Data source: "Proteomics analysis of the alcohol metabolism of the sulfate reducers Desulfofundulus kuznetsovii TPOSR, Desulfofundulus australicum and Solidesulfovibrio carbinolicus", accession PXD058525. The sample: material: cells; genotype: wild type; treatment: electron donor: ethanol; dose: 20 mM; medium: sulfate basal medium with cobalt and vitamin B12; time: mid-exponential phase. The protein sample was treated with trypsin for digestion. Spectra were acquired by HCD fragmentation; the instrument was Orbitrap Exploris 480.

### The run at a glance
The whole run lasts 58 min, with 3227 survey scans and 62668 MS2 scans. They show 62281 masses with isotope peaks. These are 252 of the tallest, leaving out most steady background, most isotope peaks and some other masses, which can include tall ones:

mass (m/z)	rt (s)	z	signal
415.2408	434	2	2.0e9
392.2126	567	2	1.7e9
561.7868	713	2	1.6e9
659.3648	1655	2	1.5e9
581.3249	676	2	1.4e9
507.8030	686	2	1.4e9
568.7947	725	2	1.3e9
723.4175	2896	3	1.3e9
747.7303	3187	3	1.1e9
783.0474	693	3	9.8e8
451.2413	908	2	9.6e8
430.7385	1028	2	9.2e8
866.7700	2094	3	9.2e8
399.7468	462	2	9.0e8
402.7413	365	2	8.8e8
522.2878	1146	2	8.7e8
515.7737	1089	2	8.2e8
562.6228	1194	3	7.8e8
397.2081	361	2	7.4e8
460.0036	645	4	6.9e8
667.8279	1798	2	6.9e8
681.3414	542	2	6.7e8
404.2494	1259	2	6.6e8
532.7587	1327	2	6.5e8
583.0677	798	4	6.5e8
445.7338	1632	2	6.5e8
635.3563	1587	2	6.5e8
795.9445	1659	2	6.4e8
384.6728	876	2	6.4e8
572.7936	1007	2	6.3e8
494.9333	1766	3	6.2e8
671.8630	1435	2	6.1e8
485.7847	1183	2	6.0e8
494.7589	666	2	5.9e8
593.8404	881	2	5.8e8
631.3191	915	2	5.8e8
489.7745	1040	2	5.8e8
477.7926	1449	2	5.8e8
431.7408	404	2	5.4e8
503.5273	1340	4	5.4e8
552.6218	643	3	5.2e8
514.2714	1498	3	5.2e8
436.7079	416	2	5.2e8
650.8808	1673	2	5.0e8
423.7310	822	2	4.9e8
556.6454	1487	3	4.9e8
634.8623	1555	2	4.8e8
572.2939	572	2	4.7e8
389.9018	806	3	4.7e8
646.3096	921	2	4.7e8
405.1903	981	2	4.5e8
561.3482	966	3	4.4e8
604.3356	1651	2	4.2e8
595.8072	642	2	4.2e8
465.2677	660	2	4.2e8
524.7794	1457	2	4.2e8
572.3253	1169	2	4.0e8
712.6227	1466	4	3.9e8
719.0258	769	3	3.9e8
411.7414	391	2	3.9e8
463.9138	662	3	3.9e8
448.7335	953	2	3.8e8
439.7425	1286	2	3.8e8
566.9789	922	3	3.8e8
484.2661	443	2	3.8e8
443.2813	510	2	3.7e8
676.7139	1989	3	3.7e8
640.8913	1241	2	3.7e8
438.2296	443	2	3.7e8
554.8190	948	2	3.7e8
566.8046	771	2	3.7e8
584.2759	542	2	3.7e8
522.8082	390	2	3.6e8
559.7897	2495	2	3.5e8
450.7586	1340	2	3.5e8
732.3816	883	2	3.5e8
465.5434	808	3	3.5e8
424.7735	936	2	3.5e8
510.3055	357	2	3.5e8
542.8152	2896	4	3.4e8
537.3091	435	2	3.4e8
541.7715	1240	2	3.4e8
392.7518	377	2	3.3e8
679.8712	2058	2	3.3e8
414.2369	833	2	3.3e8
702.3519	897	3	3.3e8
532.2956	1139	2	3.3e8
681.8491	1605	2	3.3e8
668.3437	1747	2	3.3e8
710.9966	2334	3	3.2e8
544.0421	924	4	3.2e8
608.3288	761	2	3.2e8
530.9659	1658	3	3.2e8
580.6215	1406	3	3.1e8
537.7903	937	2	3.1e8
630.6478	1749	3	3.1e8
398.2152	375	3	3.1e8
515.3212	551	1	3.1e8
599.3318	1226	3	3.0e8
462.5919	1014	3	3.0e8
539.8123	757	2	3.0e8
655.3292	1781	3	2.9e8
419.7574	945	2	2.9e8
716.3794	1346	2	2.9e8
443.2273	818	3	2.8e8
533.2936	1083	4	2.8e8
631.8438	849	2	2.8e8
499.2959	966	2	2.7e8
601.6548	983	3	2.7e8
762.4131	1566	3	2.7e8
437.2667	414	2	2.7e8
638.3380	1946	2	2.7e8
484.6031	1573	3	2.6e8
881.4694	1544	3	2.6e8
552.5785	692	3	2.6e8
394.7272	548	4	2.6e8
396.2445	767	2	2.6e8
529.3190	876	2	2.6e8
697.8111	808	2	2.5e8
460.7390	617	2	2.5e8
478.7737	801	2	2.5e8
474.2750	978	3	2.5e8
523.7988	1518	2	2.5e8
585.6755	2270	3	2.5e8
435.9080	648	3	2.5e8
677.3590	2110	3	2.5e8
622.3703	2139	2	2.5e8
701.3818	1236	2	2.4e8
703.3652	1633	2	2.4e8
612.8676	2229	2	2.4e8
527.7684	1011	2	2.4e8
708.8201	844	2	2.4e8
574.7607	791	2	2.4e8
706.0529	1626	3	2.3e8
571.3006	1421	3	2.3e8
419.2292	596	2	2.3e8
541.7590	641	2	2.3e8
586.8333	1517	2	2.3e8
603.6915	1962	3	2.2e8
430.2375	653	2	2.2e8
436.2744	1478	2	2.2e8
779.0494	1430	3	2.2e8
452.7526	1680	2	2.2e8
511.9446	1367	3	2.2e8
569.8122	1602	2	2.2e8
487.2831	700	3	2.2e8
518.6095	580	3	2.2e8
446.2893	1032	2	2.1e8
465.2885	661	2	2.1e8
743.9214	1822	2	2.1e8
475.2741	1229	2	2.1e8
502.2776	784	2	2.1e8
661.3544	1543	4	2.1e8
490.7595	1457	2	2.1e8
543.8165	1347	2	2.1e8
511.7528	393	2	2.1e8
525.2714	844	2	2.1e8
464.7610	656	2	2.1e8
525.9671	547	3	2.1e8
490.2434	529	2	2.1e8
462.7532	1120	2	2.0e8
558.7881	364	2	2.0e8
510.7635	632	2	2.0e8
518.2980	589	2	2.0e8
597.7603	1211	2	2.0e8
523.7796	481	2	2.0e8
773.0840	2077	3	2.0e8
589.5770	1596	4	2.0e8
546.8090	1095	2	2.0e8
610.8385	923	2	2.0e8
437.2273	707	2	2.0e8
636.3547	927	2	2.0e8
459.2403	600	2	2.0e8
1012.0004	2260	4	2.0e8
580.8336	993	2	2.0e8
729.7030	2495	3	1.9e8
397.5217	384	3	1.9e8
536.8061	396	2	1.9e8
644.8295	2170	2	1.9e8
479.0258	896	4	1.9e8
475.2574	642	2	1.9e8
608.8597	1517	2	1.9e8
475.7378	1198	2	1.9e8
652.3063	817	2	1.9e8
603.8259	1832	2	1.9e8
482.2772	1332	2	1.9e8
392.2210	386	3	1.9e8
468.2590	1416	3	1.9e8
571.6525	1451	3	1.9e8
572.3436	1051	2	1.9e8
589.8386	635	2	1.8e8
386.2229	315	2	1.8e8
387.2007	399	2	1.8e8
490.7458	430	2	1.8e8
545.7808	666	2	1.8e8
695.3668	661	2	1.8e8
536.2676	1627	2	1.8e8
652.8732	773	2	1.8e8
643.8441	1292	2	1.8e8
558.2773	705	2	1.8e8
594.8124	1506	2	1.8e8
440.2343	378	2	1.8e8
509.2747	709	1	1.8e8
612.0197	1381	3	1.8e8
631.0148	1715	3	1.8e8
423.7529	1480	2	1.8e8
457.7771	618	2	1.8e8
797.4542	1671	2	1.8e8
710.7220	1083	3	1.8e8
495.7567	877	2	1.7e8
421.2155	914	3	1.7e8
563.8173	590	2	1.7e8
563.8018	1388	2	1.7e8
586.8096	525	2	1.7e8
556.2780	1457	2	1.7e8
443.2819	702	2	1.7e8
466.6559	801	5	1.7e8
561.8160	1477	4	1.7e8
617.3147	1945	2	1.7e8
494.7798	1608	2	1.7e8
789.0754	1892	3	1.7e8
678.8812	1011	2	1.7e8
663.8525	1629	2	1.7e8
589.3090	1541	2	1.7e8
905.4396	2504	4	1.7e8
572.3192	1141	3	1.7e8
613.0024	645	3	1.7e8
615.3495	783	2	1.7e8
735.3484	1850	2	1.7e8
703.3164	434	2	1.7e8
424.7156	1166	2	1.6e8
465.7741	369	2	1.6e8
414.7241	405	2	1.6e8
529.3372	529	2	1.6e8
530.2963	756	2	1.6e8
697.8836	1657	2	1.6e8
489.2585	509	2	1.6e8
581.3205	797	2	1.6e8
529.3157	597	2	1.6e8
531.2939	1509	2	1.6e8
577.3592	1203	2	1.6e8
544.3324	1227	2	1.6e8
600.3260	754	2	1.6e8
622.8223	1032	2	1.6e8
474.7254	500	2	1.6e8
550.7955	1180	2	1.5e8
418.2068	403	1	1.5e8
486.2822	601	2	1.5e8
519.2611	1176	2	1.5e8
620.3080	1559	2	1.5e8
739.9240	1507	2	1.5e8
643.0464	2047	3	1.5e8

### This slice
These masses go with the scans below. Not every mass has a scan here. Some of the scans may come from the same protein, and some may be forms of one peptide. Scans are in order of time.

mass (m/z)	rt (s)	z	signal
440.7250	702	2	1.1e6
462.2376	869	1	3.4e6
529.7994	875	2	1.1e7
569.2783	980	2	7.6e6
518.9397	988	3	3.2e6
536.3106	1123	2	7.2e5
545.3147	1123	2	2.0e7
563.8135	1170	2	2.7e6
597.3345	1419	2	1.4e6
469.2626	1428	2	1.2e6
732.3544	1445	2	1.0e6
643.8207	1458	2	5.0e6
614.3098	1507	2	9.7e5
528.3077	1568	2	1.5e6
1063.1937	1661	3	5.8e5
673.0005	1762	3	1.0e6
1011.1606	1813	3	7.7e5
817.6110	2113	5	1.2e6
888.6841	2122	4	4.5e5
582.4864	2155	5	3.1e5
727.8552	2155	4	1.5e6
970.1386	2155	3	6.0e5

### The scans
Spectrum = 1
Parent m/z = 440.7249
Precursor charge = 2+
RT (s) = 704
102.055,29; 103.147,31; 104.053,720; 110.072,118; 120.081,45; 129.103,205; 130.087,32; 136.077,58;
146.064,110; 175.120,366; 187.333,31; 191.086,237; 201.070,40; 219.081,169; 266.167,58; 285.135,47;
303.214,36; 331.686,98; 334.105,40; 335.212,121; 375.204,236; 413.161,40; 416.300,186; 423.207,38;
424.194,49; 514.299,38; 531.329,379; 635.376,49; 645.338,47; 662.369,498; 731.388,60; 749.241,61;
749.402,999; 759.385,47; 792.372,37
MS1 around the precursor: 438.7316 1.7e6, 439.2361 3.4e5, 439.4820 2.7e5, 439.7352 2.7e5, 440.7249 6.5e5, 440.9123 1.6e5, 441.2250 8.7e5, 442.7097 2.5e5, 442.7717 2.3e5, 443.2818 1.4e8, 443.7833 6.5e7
Plausible peptides:
1. MSMDLKR (99%)
Fragment matches:
m/z 104.053: immonium M
m/z 175.120: y1
m/z 191.086: a2
m/z 201.070: b2-H2O
m/z 219.081: b2
m/z 266.167: y4++
m/z 303.214: y2
m/z 331.686: y5++
m/z 375.204: y6++
m/z 416.300: y3
m/z 514.299: y4-NH3
m/z 531.329: y4
m/z 645.338: y5-NH3
m/z 662.369: y5
m/z 731.388: y6-H2O
m/z 749.402: y6

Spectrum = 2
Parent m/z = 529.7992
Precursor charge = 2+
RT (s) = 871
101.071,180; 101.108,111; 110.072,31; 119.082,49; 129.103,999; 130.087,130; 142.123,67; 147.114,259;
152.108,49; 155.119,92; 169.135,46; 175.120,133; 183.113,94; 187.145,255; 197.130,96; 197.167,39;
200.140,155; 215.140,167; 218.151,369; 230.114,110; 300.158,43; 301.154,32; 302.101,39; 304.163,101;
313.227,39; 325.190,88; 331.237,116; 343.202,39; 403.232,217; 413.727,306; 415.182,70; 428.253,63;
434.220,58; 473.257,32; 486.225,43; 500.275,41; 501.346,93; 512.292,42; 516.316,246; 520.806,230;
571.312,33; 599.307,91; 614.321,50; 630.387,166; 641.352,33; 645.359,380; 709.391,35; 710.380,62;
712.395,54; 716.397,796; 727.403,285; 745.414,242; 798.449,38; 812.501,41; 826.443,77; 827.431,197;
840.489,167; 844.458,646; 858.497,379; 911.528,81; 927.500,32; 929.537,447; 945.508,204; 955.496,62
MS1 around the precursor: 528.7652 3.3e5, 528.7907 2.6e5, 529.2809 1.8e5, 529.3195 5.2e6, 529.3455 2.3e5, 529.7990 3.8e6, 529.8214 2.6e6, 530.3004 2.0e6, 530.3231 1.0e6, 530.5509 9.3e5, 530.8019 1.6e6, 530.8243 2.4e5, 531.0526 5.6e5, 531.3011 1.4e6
Plausible peptides:
1. LTQAEIVER (99%)
Fragment matches:
m/z 101.071: immonium Q
m/z 175.120: y1
m/z 187.145: a2
m/z 197.130: b2-H2O
m/z 215.140: b2
m/z 230.114: internal TQ
m/z 301.154: internal TQA
m/z 304.163: y2
m/z 325.190: b3-H2O
m/z 343.202: b3
m/z 403.232: y3
m/z 413.727: y7-H2O++
m/z 473.257: y8++
m/z 516.316: y4
m/z 645.359: y5
m/z 716.397: y6
m/z 826.443: y7-H2O
m/z 827.431: y7-NH3
m/z 844.458: y7
m/z 927.500: y8-H2O
m/z 945.508: y8
Looks chimeric with: KALDEGLIAK, 2+, precursor 529.32. Ions: y1 147.114, b2 200.140, y2 218.151, b3 313.227, y3 331.237, b4 428.253, y5 501.346, b6 614.321, y6 630.387, b7 727.403, y7 745.414, b8 840.489, y8 858.497, b9 911.528, y9 929.537

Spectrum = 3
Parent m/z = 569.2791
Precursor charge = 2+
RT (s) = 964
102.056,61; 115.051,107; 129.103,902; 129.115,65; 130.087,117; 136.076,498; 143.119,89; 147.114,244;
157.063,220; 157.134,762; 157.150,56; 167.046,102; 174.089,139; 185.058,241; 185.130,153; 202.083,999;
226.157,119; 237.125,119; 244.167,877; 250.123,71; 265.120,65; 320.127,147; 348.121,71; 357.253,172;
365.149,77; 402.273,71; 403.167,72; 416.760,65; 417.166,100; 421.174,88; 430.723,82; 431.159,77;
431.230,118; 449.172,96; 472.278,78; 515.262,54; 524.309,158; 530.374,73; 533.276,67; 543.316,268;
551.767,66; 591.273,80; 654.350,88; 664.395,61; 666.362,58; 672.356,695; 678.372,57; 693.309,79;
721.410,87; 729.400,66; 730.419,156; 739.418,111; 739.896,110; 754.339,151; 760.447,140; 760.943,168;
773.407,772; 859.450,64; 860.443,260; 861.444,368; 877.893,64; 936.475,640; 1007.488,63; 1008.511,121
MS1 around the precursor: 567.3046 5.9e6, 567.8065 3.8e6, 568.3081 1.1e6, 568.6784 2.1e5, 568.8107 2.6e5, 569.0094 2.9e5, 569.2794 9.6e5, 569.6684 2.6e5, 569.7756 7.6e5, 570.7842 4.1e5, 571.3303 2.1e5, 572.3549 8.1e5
Plausible peptides:
1. SNYTEADLPK (99%)
Fragment matches:
m/z 102.056: immonium E
m/z 129.103: y1-H2O
m/z 130.087: y1-NH3
m/z 136.076: immonium Y
m/z 147.114: y1
m/z 174.089: a2
m/z 185.058: b2-NH3
m/z 202.083: b2
m/z 226.157: y2-H2O
m/z 237.125: internal YT-CO
m/z 244.167: y2
m/z 265.120: internal YT
m/z 348.121: b3-NH3
m/z 357.253: y3
m/z 365.149: b3
m/z 417.166: internal TEAD
m/z 449.172: b4-NH3
m/z 472.278: y4
m/z 543.316: y5
m/z 654.350: y6-H2O
m/z 672.356: y6
m/z 773.407: y7
m/z 936.475: y8

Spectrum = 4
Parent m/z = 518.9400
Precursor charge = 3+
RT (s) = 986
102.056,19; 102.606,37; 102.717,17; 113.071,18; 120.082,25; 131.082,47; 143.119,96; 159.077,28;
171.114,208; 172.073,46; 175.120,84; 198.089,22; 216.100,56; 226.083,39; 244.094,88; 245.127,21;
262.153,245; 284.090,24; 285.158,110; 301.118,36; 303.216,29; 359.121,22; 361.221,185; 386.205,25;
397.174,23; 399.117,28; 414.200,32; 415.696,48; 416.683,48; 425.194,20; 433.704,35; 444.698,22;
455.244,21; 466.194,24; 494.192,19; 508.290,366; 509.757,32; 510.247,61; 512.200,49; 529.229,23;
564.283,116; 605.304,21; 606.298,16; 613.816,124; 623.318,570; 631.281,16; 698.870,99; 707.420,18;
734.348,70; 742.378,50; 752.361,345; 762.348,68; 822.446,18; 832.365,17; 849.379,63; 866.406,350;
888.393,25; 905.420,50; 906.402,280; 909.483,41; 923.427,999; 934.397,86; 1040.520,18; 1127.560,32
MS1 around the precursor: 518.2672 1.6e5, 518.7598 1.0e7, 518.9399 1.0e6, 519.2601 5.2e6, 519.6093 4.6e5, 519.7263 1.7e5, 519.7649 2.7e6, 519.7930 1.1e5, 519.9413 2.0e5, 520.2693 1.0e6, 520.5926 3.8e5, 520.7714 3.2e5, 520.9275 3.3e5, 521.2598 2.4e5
Plausible peptides:
1. ASGLVSMSDKEFKR (90%)
Fragment matches:
m/z 102.056: immonium E
m/z 120.082: immonium F
m/z 131.082: a2
m/z 159.077: b2
m/z 175.120: y1
m/z 198.089: b3-H2O
m/z 216.100: b3
m/z 303.216: y2
m/z 455.244: y7++
m/z 564.283: y9++
m/z 605.304: y10-NH3++
m/z 613.816: y10++
m/z 698.870: y12++
m/z 707.420: y5
m/z 742.378: y13++
m/z 822.446: y6
m/z 909.483: y7
m/z 1040.520: y8
m/z 1127.560: y9
Looks chimeric with: LGNEDFVSR, 2+, precursor 518.76. Ions: b2 171.114, y2 262.153, b3 285.158, y3 361.221, b4 414.200, y4 508.290, b5 529.229, y5 623.318, y6 752.361, y7 866.406, y8 923.427

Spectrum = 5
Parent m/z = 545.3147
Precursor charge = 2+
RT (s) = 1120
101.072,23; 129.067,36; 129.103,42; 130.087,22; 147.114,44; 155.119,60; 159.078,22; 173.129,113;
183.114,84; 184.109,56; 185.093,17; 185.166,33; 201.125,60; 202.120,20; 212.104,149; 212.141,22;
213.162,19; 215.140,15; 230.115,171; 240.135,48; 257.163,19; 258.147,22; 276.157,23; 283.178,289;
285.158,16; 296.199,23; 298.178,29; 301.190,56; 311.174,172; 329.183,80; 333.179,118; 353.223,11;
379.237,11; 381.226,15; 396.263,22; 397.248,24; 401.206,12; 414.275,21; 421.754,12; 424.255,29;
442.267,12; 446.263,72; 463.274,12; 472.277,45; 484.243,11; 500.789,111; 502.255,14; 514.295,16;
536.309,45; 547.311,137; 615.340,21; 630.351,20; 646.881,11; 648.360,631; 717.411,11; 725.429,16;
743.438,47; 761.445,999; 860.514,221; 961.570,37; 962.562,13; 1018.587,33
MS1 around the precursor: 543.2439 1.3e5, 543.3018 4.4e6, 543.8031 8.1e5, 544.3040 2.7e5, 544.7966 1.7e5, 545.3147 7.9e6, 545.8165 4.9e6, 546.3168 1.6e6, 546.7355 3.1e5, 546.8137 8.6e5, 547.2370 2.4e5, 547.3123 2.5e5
Plausible peptides:
1. AGTVITTLGEK (99%)
Fragment matches:
m/z 101.072: a2
m/z 129.067: b2
m/z 129.103: y1-H2O
m/z 130.087: y1-NH3
m/z 147.114: y1
m/z 159.078: internal GT
m/z 173.129: internal TV-CO
m/z 183.114: internal TV-H2O
m/z 185.166: internal VI-CO
m/z 201.125: internal TV
m/z 202.120: a3
m/z 212.104: b3-H2O
m/z 213.162: internal VI
m/z 215.140: internal IT
m/z 230.115: b3
m/z 258.147: y2-H2O
m/z 276.157: y2
m/z 301.190: a4
m/z 311.174: b4-H2O
m/z 329.183: b4
m/z 333.179: y3
m/z 381.226: y7++
m/z 401.206: internal TLGE
m/z 414.275: a5
m/z 421.754: y8-H2O++
m/z 424.255: b5-H2O
m/z 442.267: b5
m/z 446.263: y4
m/z 472.277: y9-H2O++
m/z 500.789: y10-H2O++
m/z 536.309: p-H2O++
m/z 547.311: y5
m/z 630.351: y6-H2O
m/z 648.360: y6
m/z 743.438: y7-H2O
m/z 761.445: y7
m/z 860.514: y8
m/z 961.570: y9
m/z 1018.587: y10

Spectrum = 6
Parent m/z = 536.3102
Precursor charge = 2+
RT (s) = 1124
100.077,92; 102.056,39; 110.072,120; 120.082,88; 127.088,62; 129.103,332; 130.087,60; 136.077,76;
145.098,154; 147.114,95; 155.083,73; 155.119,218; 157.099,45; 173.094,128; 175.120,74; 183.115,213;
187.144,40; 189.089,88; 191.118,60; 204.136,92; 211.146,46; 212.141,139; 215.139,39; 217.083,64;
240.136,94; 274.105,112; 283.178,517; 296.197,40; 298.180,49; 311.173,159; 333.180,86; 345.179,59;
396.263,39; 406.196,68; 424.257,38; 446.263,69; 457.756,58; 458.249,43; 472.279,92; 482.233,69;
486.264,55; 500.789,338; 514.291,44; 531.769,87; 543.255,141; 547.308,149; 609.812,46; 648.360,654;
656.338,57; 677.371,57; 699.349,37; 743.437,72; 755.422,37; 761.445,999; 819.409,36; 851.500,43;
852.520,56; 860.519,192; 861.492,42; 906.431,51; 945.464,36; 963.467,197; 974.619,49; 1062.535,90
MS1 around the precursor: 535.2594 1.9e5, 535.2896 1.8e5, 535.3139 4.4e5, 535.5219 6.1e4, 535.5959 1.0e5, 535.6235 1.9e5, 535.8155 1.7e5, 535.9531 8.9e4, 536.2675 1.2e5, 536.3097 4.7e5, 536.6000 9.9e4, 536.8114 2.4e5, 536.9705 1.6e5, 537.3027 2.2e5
Relative to scan 5, the neutral mass is about 18.01 Da lighter. Shared peaks include that scan's y1, y3, y4, y5, y6, y7 and y8. Shifted by that mass: scan 5's b4 to 311.173, b5 to 424.257.
Plausible peptides:
1. AGT(-18.01)VITTLGEK (90%)
Fragment matches:
m/z 102.056: immonium E
m/z 129.103: y1-H2O
m/z 130.087: y1-NH3
m/z 147.114: y1
m/z 240.136: internal GT(-18.01)V
m/z 283.178: a4
m/z 296.197: internal T(-18.01)VI
m/z 311.173: b4
m/z 333.180: y3
m/z 396.263: a5
m/z 424.257: b5
m/z 446.263: y4
m/z 472.279: y9++
m/z 500.789: y10++
m/z 547.308: y5
m/z 648.360: y6
m/z 743.437: y7-H2O
m/z 761.445: y7
m/z 860.519: y8

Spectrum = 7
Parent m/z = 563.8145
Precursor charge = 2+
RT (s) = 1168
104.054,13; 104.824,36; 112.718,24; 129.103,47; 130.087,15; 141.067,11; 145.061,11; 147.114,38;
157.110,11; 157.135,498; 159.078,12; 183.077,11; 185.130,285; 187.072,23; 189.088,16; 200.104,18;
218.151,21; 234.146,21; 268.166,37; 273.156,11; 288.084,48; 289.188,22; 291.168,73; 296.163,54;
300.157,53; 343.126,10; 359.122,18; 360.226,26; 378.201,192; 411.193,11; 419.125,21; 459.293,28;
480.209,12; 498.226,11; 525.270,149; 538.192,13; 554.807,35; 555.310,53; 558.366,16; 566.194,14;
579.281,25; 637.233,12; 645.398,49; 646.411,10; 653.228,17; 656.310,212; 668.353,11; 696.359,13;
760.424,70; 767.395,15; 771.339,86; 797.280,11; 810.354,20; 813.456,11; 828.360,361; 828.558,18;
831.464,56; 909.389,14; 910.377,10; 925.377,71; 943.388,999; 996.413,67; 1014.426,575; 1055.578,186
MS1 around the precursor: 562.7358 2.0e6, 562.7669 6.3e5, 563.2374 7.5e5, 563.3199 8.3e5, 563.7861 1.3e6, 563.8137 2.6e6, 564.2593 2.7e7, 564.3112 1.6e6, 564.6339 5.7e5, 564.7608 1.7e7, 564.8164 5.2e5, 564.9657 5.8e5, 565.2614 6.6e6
Plausible peptides:
1. (-17.03)-QALDALGAGTVK (50%)
2. other (50%)
Fragment matches:
m/z 129.103: y1-H2O
m/z 130.087: y1-NH3
m/z 147.114: y1
m/z 183.077: b2
m/z 268.166: a3
m/z 296.163: b3
m/z 411.193: b4
m/z 554.807: p-H2O++
m/z 645.398: y7
m/z 813.456: y9-H2O
m/z 831.464: y9
Looks chimeric with: LADGDMFSGSK, 2+, precursor 564.26. Ions: b2 185.130, y2 234.146, y3 291.168, b3 300.157, y4 378.201, y5 525.270, y6 656.310, y7 771.339, y8 828.360, y9 943.388, y10 1014.426

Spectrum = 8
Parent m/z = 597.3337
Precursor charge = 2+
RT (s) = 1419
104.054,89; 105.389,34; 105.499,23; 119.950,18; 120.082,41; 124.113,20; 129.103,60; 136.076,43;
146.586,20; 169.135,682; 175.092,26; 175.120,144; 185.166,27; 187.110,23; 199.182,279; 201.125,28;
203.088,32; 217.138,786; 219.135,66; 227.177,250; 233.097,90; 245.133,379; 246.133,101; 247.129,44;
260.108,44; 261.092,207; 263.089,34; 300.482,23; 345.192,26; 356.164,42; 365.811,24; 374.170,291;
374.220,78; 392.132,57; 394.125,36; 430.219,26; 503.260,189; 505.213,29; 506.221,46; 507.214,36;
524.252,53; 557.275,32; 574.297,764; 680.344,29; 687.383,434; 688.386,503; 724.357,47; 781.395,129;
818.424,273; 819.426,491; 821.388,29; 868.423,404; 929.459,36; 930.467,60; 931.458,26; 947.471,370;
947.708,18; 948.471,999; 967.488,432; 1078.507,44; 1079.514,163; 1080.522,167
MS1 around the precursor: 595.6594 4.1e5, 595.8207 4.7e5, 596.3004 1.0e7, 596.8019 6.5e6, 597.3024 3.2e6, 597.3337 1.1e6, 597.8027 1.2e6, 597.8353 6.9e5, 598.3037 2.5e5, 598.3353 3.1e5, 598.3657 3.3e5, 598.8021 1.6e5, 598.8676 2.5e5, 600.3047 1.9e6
Plausible peptides:
1. ILVSGSLAYDR (99%)
Fragment matches:
m/z 136.076: immonium Y
m/z 175.120: y1
m/z 199.182: a2
m/z 227.177: b2
m/z 507.214: y4-NH3
m/z 524.252: y4
m/z 724.357: y6
m/z 781.395: y7
m/z 868.423: y8
m/z 967.488: y9
Looks chimeric with: LMEMIAEQAR, 2+, precursor 596.30. Ions: b2 245.133, y3 374.220, y4 503.260, y5 574.297, y6 687.383, y7 818.424, y8 947.471, y9 1078.507

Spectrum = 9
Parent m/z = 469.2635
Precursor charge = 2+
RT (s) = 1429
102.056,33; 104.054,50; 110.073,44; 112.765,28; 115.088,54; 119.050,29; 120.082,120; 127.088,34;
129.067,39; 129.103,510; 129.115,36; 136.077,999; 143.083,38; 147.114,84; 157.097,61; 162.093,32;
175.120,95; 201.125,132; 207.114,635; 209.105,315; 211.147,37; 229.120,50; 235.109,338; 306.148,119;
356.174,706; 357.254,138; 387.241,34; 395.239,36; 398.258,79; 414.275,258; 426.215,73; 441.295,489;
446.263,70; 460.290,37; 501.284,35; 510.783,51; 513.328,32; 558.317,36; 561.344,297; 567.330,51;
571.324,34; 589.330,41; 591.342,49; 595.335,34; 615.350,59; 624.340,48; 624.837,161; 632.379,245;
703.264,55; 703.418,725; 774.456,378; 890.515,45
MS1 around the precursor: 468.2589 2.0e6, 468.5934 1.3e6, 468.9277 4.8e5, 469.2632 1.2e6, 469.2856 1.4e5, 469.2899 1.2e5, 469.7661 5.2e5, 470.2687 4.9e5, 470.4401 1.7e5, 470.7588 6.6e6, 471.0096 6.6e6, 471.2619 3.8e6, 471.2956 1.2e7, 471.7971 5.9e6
Plausible peptides:
1. YAAAFGPLK (99%)
Fragment matches:
m/z 115.088: internal AA-CO
m/z 120.082: immonium F
m/z 129.103: y1-H2O
m/z 136.077: immonium Y
m/z 143.083: internal AA
m/z 147.114: y1
m/z 207.114: a2
m/z 211.147: internal PL
m/z 235.109: b2
m/z 306.148: b3
m/z 357.254: y3
m/z 414.275: y4
m/z 561.344: y5
m/z 615.350: y6-NH3
m/z 632.379: y6
m/z 703.418: y7
m/z 774.456: y8

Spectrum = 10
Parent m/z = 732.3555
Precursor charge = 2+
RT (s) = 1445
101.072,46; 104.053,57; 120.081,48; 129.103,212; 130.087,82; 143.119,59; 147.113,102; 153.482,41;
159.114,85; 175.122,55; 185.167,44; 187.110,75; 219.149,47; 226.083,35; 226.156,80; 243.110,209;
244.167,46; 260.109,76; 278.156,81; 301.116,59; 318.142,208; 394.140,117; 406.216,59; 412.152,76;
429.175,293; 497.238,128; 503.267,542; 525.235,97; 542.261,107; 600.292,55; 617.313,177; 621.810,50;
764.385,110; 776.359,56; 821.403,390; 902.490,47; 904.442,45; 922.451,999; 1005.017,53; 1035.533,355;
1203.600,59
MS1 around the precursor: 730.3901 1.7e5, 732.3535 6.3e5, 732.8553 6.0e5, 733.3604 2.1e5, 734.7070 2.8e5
Plausible peptides:
1. ADNQITGFNPGAMK (99%)
Fragment matches:
m/z 101.072: immonium Q
m/z 104.053: immonium M
m/z 120.081: immonium F
m/z 129.103: y1-H2O
m/z 130.087: y1-NH3
m/z 147.113: y1
m/z 243.110: internal NQ
m/z 260.109: internal GAM
m/z 278.156: y2
m/z 301.116: b3
m/z 406.216: y4
m/z 412.152: b4-NH3
m/z 429.175: b4
m/z 503.267: y5
m/z 525.235: b5-NH3
m/z 542.261: b5
m/z 600.292: y6-NH3
m/z 617.313: y6
m/z 764.385: y7
m/z 821.403: y8
m/z 904.442: y9-H2O
m/z 922.451: y9
m/z 1035.533: y10

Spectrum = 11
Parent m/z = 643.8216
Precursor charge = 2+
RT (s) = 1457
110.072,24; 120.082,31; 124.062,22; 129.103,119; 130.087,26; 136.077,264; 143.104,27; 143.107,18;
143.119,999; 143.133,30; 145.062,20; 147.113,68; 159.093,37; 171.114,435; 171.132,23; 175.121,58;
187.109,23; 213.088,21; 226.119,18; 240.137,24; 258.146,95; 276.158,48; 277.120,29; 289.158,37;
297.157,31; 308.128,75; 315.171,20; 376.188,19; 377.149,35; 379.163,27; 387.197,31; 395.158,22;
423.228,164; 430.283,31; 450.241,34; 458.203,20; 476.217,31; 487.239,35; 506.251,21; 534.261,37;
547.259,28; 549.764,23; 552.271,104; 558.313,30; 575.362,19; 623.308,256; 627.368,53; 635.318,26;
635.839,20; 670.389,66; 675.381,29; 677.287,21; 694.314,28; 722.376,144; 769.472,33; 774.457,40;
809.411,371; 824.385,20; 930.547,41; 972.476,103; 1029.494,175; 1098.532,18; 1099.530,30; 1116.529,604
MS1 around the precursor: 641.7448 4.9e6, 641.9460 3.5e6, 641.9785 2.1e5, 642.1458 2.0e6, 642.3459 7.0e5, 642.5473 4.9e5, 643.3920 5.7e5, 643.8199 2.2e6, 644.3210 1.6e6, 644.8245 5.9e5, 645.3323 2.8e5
Plausible peptides:
1. AVSGYSVAEFEK (99%)
Fragment matches:
m/z 120.082: immonium F
m/z 129.103: y1-H2O
m/z 130.087: y1-NH3
m/z 136.077: immonium Y
m/z 143.119: a2
m/z 145.062: internal SG
m/z 147.113: y1
m/z 171.114: b2
m/z 187.109: internal VS
m/z 240.137: b3-H2O
m/z 258.146: b3
m/z 276.158: y2
m/z 277.120: internal EF
m/z 297.157: b4-H2O
m/z 308.128: internal SGY
m/z 315.171: b4
m/z 395.158: internal SGYS
m/z 423.228: y3
m/z 506.251: y9-H2O++
m/z 534.261: y4-H2O
m/z 547.259: b6-H2O
m/z 549.764: y10-H2O++
m/z 552.271: y4
m/z 623.308: y5
m/z 722.376: y6
m/z 809.411: y7
m/z 972.476: y8
m/z 1029.494: y9
m/z 1116.529: y10

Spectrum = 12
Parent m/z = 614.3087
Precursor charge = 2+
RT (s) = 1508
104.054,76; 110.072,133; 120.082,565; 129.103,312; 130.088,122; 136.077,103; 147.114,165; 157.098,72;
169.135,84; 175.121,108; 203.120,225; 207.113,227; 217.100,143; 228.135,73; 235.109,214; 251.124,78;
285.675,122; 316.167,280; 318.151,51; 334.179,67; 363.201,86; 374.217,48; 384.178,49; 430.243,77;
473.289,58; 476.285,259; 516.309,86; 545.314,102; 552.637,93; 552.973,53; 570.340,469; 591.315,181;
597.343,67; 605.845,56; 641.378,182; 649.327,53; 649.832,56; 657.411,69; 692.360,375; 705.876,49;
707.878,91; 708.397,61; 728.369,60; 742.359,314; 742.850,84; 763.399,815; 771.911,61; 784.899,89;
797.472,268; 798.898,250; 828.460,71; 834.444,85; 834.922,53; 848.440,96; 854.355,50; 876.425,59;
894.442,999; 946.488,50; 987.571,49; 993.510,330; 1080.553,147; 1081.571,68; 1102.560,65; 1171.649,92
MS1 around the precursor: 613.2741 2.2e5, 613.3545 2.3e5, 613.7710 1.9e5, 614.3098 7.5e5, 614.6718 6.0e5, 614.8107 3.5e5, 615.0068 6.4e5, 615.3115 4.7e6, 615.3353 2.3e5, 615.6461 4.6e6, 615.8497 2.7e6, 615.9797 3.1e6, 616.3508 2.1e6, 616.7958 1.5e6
Plausible peptides:
1. FSVMATDISTR (99%)
Fragment matches:
m/z 104.054: immonium M
m/z 120.082: immonium F
m/z 175.121: y1
m/z 207.113: a2
m/z 217.100: b2-H2O
m/z 235.109: b2
m/z 316.167: b3-H2O
m/z 318.151: internal SVM
m/z 334.179: b3
m/z 363.201: y3
m/z 476.285: y4
m/z 591.315: y5
m/z 692.360: y6
m/z 763.399: y7
m/z 876.425: y8-H2O
m/z 894.442: y8
m/z 993.510: y9
m/z 1080.553: y10
Looks chimeric with: GVAYLQEQGVGVAPVAQR, 3+, precursor 614.67. Ions: b2 157.098, b3 228.135, y3 374.217, y4 473.289, y5 570.340, y6 641.378, y8 797.472, b11 1102.560

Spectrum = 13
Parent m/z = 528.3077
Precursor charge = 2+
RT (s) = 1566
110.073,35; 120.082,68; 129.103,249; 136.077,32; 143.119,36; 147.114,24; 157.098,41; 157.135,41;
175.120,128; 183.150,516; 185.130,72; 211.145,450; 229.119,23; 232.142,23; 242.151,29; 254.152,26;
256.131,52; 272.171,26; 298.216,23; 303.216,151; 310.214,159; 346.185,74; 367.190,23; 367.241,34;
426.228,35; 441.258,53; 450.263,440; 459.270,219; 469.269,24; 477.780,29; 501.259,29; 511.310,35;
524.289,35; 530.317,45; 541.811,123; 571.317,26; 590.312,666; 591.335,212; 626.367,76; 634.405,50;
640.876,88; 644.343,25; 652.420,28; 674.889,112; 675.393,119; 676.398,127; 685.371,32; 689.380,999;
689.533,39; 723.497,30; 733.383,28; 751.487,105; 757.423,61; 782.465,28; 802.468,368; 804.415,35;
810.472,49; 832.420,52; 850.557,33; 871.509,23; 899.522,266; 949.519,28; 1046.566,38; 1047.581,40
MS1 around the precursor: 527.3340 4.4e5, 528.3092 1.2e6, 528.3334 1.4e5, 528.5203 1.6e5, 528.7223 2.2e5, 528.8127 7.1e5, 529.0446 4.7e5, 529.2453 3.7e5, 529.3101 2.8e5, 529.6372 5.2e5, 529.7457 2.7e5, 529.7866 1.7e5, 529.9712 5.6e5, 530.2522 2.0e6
Plausible peptides:
1. GVPLVMINGR (99%)
Fragment matches:
m/z 129.103: a2
m/z 157.098: b2
m/z 175.120: y1
m/z 183.150: internal PL-CO
m/z 211.145: internal PL
m/z 232.142: y2
m/z 254.152: b3
m/z 310.214: internal VPL
m/z 346.185: y3
m/z 367.241: b4
m/z 441.258: y4-H2O
m/z 450.263: y8++
m/z 459.270: y4
m/z 590.312: y5
m/z 689.380: y6
m/z 802.468: y7
m/z 899.522: y8
Looks chimeric with: LRPALTVVAPGTLPPQIRPIEDKR, 5+, precursor 528.32. Ions: y2 303.216, b6 652.420, b7 751.487, y6 757.423, b8 850.557

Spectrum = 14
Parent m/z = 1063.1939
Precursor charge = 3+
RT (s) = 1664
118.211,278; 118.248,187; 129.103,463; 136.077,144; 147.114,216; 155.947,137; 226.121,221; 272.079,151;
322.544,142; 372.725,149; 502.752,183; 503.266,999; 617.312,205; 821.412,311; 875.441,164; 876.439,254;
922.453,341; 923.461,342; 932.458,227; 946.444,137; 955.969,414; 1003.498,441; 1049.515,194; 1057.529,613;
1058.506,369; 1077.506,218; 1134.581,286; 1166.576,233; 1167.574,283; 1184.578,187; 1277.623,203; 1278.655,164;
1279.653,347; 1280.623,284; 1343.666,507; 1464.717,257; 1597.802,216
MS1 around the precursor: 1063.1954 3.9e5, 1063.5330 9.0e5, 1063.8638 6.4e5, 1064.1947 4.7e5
Compared with scan 10, this peptide measures about 1723.86 Da heavier. Shared peaks include scan 10's y1, y5, y6, y8 and y9.
Plausible peptides:
1. RVNGEFTAGAYITTDKADNQITGFNPGAMK (90%)
Fragment matches:
m/z 129.103: y1-H2O
m/z 136.077: immonium Y
m/z 147.114: y1
m/z 226.121: internal PGA
m/z 503.266: y5
m/z 617.312: y6
m/z 821.412: y8
m/z 875.441: b8
m/z 922.453: y9
m/z 923.461: y9 13C
m/z 932.458: b9
m/z 946.444: y18-NH3++
m/z 955.969: b18++
m/z 1003.498: b10
m/z 1057.529: p-NH3+++
m/z 1166.576: b11
m/z 1167.574: b11 13C
m/z 1277.623: y12
m/z 1279.653: b12
m/z 1464.717: b14-NH3

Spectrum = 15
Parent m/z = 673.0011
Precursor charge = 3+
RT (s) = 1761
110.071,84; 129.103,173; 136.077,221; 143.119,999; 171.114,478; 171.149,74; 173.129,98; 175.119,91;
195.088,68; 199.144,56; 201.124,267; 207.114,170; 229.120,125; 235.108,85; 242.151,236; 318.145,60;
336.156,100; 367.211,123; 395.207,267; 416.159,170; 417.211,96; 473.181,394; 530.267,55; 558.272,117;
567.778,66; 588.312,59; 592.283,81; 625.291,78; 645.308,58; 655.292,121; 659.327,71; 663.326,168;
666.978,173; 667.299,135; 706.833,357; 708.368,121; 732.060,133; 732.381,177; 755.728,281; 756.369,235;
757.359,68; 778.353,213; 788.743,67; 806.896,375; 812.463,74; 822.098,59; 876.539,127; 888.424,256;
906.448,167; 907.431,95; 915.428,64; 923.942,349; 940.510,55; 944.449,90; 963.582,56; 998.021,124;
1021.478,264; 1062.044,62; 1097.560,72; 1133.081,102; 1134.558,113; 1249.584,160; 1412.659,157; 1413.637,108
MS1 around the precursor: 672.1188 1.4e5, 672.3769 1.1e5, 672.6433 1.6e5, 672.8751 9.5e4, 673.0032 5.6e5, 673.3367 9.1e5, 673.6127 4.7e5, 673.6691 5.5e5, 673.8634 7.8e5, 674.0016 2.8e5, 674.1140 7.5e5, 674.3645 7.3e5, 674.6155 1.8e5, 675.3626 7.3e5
Plausible peptides:
1. GIAYTVYDIDKDATANMR (99%)
Fragment matches:
m/z 136.077: immonium Y
m/z 143.119: a2
m/z 171.114: b2
m/z 173.129: internal TV-CO
m/z 175.119: y1
m/z 201.124: internal TV
m/z 207.114: internal AY-CO
m/z 229.120: internal DI
m/z 235.108: internal AY
m/z 242.151: b3
m/z 318.145: internal AYT-H2O
m/z 336.156: internal AYT
m/z 567.778: y10++
m/z 592.283: y5
m/z 625.291: y11++
m/z 645.308: y6-H2O
m/z 663.326: y6
m/z 706.833: y12++
m/z 756.369: y13++
m/z 778.353: y7
m/z 806.896: y14++
m/z 888.424: y15++
m/z 906.448: y8
m/z 915.428: y16-NH3++
m/z 923.942: y16++
m/z 1021.478: y9
m/z 1134.558: y10
m/z 1249.584: y11
m/z 1412.659: y12

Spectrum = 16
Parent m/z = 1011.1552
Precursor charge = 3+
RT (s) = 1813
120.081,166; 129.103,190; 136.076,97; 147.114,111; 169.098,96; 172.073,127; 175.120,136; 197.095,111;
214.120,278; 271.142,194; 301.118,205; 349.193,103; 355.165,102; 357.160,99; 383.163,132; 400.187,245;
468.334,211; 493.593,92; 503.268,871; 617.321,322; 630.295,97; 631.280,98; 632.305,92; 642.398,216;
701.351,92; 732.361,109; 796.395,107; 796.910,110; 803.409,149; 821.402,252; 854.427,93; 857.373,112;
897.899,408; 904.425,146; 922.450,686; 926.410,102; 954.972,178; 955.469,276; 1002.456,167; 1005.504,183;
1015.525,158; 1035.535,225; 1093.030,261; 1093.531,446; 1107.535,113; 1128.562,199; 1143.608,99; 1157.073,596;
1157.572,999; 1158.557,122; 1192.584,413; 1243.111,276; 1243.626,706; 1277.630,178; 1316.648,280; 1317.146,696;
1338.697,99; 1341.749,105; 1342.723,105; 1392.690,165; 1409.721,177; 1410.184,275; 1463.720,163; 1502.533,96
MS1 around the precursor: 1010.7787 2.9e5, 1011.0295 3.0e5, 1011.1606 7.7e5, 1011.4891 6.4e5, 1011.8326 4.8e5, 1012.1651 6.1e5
Against scan 14, this peptide measures about 156.12 Da lighter. Recurring here: scan 14's y1, y5, y6, y8, y9 and y12.
Plausible peptides:
1. VNGEFTAGAYITTDKADNQITGFNPGAMK (90%)
Fragment matches:
m/z 120.081: immonium F
m/z 129.103: y1-H2O
m/z 136.076: immonium Y
m/z 147.114: y1
m/z 172.073: internal NG
m/z 197.095: b2-NH3
m/z 214.120: b2
m/z 271.142: b3
m/z 301.118: internal NGE
m/z 349.193: y3
m/z 357.160: internal PGAM
m/z 383.163: b4-NH3
m/z 400.187: b4
m/z 503.268: y5
m/z 617.321: y6
m/z 630.295: b6-H2O
m/z 631.280: b6-NH3
m/z 732.361: y14++
m/z 796.395: y15++
m/z 821.402: y8
m/z 922.450: y9
m/z 954.972: y18++
m/z 955.469: y18++ 13C
m/z 1035.535: y10
m/z 1093.030: y20++
m/z 1093.531: y20++ 13C
m/z 1128.562: y21++
m/z 1157.073: y22++
m/z 1157.572: y22++ 13C
m/z 1192.584: y23++
m/z 1243.111: y24++
m/z 1277.630: y12
m/z 1316.648: y25++
m/z 1317.146: y25++ 13C
m/z 1463.720: y14

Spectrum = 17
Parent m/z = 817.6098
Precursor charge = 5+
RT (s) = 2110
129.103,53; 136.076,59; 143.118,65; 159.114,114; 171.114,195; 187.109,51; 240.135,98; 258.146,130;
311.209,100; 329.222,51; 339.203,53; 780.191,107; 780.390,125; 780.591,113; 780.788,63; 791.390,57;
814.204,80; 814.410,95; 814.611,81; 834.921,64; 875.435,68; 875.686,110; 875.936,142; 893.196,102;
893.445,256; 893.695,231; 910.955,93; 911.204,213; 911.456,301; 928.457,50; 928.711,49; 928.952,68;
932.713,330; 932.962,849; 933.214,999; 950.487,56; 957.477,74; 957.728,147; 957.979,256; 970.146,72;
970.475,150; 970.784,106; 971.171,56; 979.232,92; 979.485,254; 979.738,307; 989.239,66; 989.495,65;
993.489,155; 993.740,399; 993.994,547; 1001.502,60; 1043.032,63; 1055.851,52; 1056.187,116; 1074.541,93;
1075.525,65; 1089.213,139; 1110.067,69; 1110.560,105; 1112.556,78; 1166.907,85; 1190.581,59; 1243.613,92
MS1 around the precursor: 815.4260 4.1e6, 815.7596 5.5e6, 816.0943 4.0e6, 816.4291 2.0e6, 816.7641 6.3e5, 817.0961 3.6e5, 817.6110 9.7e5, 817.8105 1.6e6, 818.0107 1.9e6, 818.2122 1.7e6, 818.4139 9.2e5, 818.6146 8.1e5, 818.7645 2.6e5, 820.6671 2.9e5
Plausible peptides:
1. LGSVSAAYAVEKHGTQEHAFTWQEFTDRYAAAFGPLK (90%)
Fragment matches:
m/z 129.103: y1-H2O
m/z 136.076: immonium Y
m/z 143.118: a2
m/z 171.114: b2
m/z 240.135: b3-H2O
m/z 258.146: b3
m/z 339.203: b4-H2O
m/z 814.204: p-NH3^5
m/z 814.410: p-NH3^5 13C
m/z 814.611: p-NH3^5 13C2
m/z 950.487: y16++
m/z 970.146: y25+++
m/z 970.475: y25+++ 13C
m/z 1055.851: y27+++
m/z 1056.187: y27+++ 13C
m/z 1074.541: y18++
m/z 1110.067: y19++
m/z 1110.560: y19++ 13C
m/z 1112.556: y29+++
m/z 1166.907: y30+++
m/z 1190.581: y31+++

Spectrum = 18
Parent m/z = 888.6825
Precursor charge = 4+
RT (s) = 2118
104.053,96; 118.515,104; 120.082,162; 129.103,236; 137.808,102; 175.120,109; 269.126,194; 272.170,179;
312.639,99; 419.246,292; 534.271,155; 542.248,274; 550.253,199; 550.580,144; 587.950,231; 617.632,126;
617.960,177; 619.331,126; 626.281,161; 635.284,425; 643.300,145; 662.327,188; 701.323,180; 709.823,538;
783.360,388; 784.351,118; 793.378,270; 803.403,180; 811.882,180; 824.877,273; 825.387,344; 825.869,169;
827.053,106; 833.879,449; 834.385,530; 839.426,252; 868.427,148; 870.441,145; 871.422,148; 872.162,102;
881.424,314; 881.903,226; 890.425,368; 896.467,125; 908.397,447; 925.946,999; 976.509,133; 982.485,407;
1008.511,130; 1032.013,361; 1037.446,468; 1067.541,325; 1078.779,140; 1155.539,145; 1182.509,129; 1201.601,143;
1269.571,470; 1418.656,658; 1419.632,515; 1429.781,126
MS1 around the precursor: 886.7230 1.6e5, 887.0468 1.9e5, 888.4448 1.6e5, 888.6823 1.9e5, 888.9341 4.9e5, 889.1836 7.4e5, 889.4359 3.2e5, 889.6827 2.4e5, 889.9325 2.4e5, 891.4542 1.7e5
Plausible peptides:
1. HRADYPVDEADPAQTIAIVAPGNLEDMQDFPR (99%)
Fragment matches:
m/z 104.053: immonium M
m/z 120.082: immonium F
m/z 175.120: y1
m/z 269.126: internal PGN
m/z 272.170: y2
m/z 419.246: y3
m/z 534.271: y4
m/z 542.248: b9++
m/z 617.632: b17+++
m/z 626.281: b11-H2O++
m/z 635.284: b11++
m/z 643.300: b5
m/z 662.327: y5
m/z 701.323: y12-NH3++
m/z 709.823: y12++
m/z 783.360: b14++
m/z 793.378: y6
m/z 824.877: b15-H2O++
m/z 833.879: b15++
m/z 834.385: b15++ 13C
m/z 839.426: b7
m/z 881.424: b16-H2O++
m/z 881.903: b16-NH3++
m/z 890.425: b16++
m/z 908.397: y7
m/z 925.946: b17++
m/z 982.485: b18++
m/z 1032.013: b19++
m/z 1037.446: y8
m/z 1067.541: b20++
m/z 1201.601: b23++
m/z 1269.571: b11
m/z 1418.656: y12
m/z 1419.632: b13-H2O

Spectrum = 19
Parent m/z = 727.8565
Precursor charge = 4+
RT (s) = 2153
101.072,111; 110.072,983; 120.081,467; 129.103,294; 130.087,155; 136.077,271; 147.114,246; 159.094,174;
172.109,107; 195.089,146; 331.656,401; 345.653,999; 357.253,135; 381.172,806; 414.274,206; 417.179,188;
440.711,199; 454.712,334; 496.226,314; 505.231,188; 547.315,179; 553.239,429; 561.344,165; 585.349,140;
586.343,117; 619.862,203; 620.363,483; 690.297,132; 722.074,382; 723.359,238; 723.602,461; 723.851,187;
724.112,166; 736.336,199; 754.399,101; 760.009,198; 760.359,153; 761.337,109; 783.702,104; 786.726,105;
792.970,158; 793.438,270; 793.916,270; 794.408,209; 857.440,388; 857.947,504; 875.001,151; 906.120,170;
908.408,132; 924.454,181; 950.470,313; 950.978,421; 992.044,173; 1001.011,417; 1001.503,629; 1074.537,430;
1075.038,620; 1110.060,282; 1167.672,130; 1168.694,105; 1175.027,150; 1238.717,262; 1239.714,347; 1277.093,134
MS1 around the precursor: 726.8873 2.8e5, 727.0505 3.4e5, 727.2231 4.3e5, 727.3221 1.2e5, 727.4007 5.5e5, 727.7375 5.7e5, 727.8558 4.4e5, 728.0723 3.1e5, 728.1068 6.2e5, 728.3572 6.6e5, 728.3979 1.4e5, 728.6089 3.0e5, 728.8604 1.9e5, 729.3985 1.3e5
Relative to scan 17, the neutral mass is about 1175.62 Da lighter. Shared peaks include that scan's y16++, y18++ and y19++.
Plausible peptides:
1. HGTQEHAFTWQEFTDRYAAAFGPLK (99%)
Fragment matches:
m/z 101.072: immonium Q
m/z 110.072: immonium H
m/z 120.081: immonium F
m/z 129.103: y1-H2O
m/z 130.087: y1-NH3
m/z 136.077: immonium Y
m/z 147.114: y1
m/z 159.094: immonium W
m/z 195.089: b2
m/z 345.653: b6++
m/z 357.253: y3
m/z 381.172: b7++
m/z 414.274: y4
m/z 454.712: b8++
m/z 496.226: b9-H2O++
m/z 505.231: b9++
m/z 547.315: y10++
m/z 553.239: b5
m/z 561.344: y5
m/z 690.297: b6
m/z 723.359: p-H2O++++
m/z 723.602: p-NH3++++
m/z 723.851: p-NH3++++ 13C
m/z 761.337: b7
m/z 857.440: y15++
m/z 857.947: y15++ 13C
m/z 908.408: b8
m/z 924.454: y24+++
m/z 950.470: y16++
m/z 950.978: y16++ 13C
m/z 1001.011: y17++
m/z 1074.537: y18++
m/z 1075.038: y18++ 13C
m/z 1110.060: y19++

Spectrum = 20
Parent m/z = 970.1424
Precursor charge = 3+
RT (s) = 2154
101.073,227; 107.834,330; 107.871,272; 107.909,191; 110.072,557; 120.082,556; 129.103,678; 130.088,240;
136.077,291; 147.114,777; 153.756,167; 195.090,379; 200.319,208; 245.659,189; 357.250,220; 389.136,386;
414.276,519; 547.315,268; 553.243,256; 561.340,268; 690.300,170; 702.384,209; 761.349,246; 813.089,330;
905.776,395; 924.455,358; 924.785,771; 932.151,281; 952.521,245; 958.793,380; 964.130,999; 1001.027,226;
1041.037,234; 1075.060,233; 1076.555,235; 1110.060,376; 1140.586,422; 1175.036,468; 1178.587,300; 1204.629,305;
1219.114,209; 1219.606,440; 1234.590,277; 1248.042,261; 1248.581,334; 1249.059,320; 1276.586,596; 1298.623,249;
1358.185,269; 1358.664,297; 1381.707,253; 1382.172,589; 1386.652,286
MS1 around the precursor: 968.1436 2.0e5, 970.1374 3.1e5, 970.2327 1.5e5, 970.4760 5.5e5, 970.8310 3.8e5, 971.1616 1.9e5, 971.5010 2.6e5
Same neutral mass as scan 19, at another charge and at about the same time. The peaks in common include scan 19's b7, y1, y3, y4, y5, y10++, y19++ and y24+++.
Plausible peptides:
1. HGTQEHAFTWQEFTDRYAAAFGPLK (90%)
Fragment matches:
m/z 101.073: immonium Q
m/z 110.072: immonium H
m/z 120.082: immonium F
m/z 129.103: y1-H2O
m/z 130.088: y1-NH3
m/z 136.077: immonium Y
m/z 147.114: y1
m/z 195.090: b2
m/z 357.250: y3
m/z 414.276: y4
m/z 547.315: y10++
m/z 553.243: b5
m/z 561.340: y5
m/z 690.300: b6
m/z 761.349: b7
m/z 924.455: y24+++
m/z 924.785: y24+++ 13C
m/z 964.130: p-H2O+++
m/z 1110.060: y19++
m/z 1178.587: y20++
m/z 1234.590: y21-NH3++
m/z 1276.586: b22++
m/z 1298.623: y22-NH3++

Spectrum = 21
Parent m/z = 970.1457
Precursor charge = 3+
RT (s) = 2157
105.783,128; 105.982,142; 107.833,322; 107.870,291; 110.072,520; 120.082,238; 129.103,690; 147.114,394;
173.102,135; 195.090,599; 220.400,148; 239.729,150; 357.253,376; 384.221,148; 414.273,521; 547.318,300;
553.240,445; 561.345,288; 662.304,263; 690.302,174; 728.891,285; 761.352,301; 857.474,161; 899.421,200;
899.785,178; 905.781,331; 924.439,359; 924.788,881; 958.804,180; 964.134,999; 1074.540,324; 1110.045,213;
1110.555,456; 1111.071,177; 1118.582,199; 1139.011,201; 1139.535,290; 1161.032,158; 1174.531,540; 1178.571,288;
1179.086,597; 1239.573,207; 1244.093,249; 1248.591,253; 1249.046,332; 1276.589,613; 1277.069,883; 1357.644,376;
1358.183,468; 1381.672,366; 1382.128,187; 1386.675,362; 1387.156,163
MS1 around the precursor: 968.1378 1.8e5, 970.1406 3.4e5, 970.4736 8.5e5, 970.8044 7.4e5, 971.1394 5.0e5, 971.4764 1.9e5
The same precursor as scan 20 and at about the same time. Recurring here: that scan's b22++, y1, y3, y4, y5, y10++, y19++ and y20++.
Plausible peptides:
1. HGTQEHAFTWQEFTDRYAAAFGPLK (90%)
Fragment matches:
m/z 110.072: immonium H
m/z 120.082: immonium F
m/z 129.103: y1-H2O
m/z 147.114: y1
m/z 195.090: b2
m/z 357.253: y3
m/z 414.273: y4
m/z 547.318: y10++
m/z 553.240: b5
m/z 561.345: y5
m/z 662.304: b11++
m/z 690.302: b6
m/z 728.891: y13++
m/z 761.352: b7
m/z 964.134: p-H2O+++
m/z 1074.540: y18++
m/z 1110.045: y19++
m/z 1110.555: y19++ 13C
m/z 1139.011: b19++
m/z 1174.531: b20++
m/z 1178.571: y20++
m/z 1239.573: b21-NH3++
m/z 1276.589: b22++
m/z 1357.644: y23++
m/z 1381.672: b24++

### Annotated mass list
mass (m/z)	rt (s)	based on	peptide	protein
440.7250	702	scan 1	MSMDLKR	protein-glutamate O-methyltransferase (A0A4P6HP03)
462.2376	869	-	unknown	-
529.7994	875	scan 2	LTQAEIVER	Carbohydrate kinase family protein (A0A4P6HKX3)
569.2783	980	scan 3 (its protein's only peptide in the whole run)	SNYTEADLPK	Uncharacterized protein (A0A4P6HLH7) (rests on one peptide)
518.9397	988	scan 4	ASGLVSMSDKEFKR	protein-glutamate O-methyltransferase (A0A4P6HP03)
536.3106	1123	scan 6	AGT(-18.01)VITTLGEK	Carbohydrate kinase family protein (A0A4P6HKX3)
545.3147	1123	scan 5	AGTVITTLGEK	Carbohydrate kinase family protein (A0A4P6HKX3)
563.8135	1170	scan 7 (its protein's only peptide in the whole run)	(-17.03)-QALDALGAGTVK (only a guess)	TusA-related sulfurtransferase (A0A1M4WES0), if the peptide is right (rests on one peptide)
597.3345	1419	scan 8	ILVSGSLAYDR	Carbohydrate kinase family protein (A0A4P6HKX3)
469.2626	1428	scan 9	YAAAFGPLK	Carbohydrate kinase family protein (A0A4P6HKX3)
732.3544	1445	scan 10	ADNQITGFNPGAMK	Carbohydrate kinase family protein (A0A4P6HKX3)
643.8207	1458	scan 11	AVSGYSVAEFEK	NrdH-redoxin (A0A4P6HPP2)
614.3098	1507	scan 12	FSVMATDISTR	protein-glutamate O-methyltransferase (A0A4P6HP03)
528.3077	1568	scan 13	GVPLVMINGR	NrdH-redoxin (A0A4P6HPP2)
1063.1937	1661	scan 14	RVNGEFTAGAYITTDKADNQITGFNPGAMK	Carbohydrate kinase family protein (A0A4P6HKX3)
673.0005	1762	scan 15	GIAYTVYDIDKDATANMR	NrdH-redoxin (A0A4P6HPP2)
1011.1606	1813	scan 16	VNGEFTAGAYITTDKADNQITGFNPGAMK	Carbohydrate kinase family protein (A0A4P6HKX3)
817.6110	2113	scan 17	LGSVSAAYAVEKHGTQEHAFTWQEFTDRYAAAFGPLK	Carbohydrate kinase family protein (A0A4P6HKX3)
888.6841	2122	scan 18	HRADYPVDEADPAQTIAIVAPGNLEDMQDFPR	Carbohydrate kinase family protein (A0A4P6HKX3)
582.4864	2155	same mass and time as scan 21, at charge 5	HGTQEHAFTWQEFTDRYAAAFGPLK	Carbohydrate kinase family protein (A0A4P6HKX3)
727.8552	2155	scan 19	HGTQEHAFTWQEFTDRYAAAFGPLK	Carbohydrate kinase family protein (A0A4P6HKX3)
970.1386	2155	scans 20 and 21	HGTQEHAFTWQEFTDRYAAAFGPLK	Carbohydrate kinase family protein (A0A4P6HKX3)

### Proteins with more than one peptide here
- Scans 1, 4 and 12: 3 peptides of protein-glutamate O-methyltransferase (C3Y92_11445, A0A4P6HP03, Solidesulfovibrio carbinolicus). These scans cover residues 10-23, 151-161 and 179-185 of its 286 residues.
- Scans 2, 5, 6, 8, 9, 10, 14, 16, 17, 18, 19, 20 and 21: 10 peptides of Carbohydrate kinase family protein (C3Y92_08735, A0A4P6HKX3, Solidesulfovibrio carbinolicus). These scans cover residues 3-13, 93-154, 205-224 and 275-311 of its 311 residues.
- Scans 11, 13 and 15: 3 peptides of NrdH-redoxin (C3Y92_12815, A0A4P6HPP2, Solidesulfovibrio carbinolicus). These scans cover residues 57-74 and 82-103 of its 125 residues.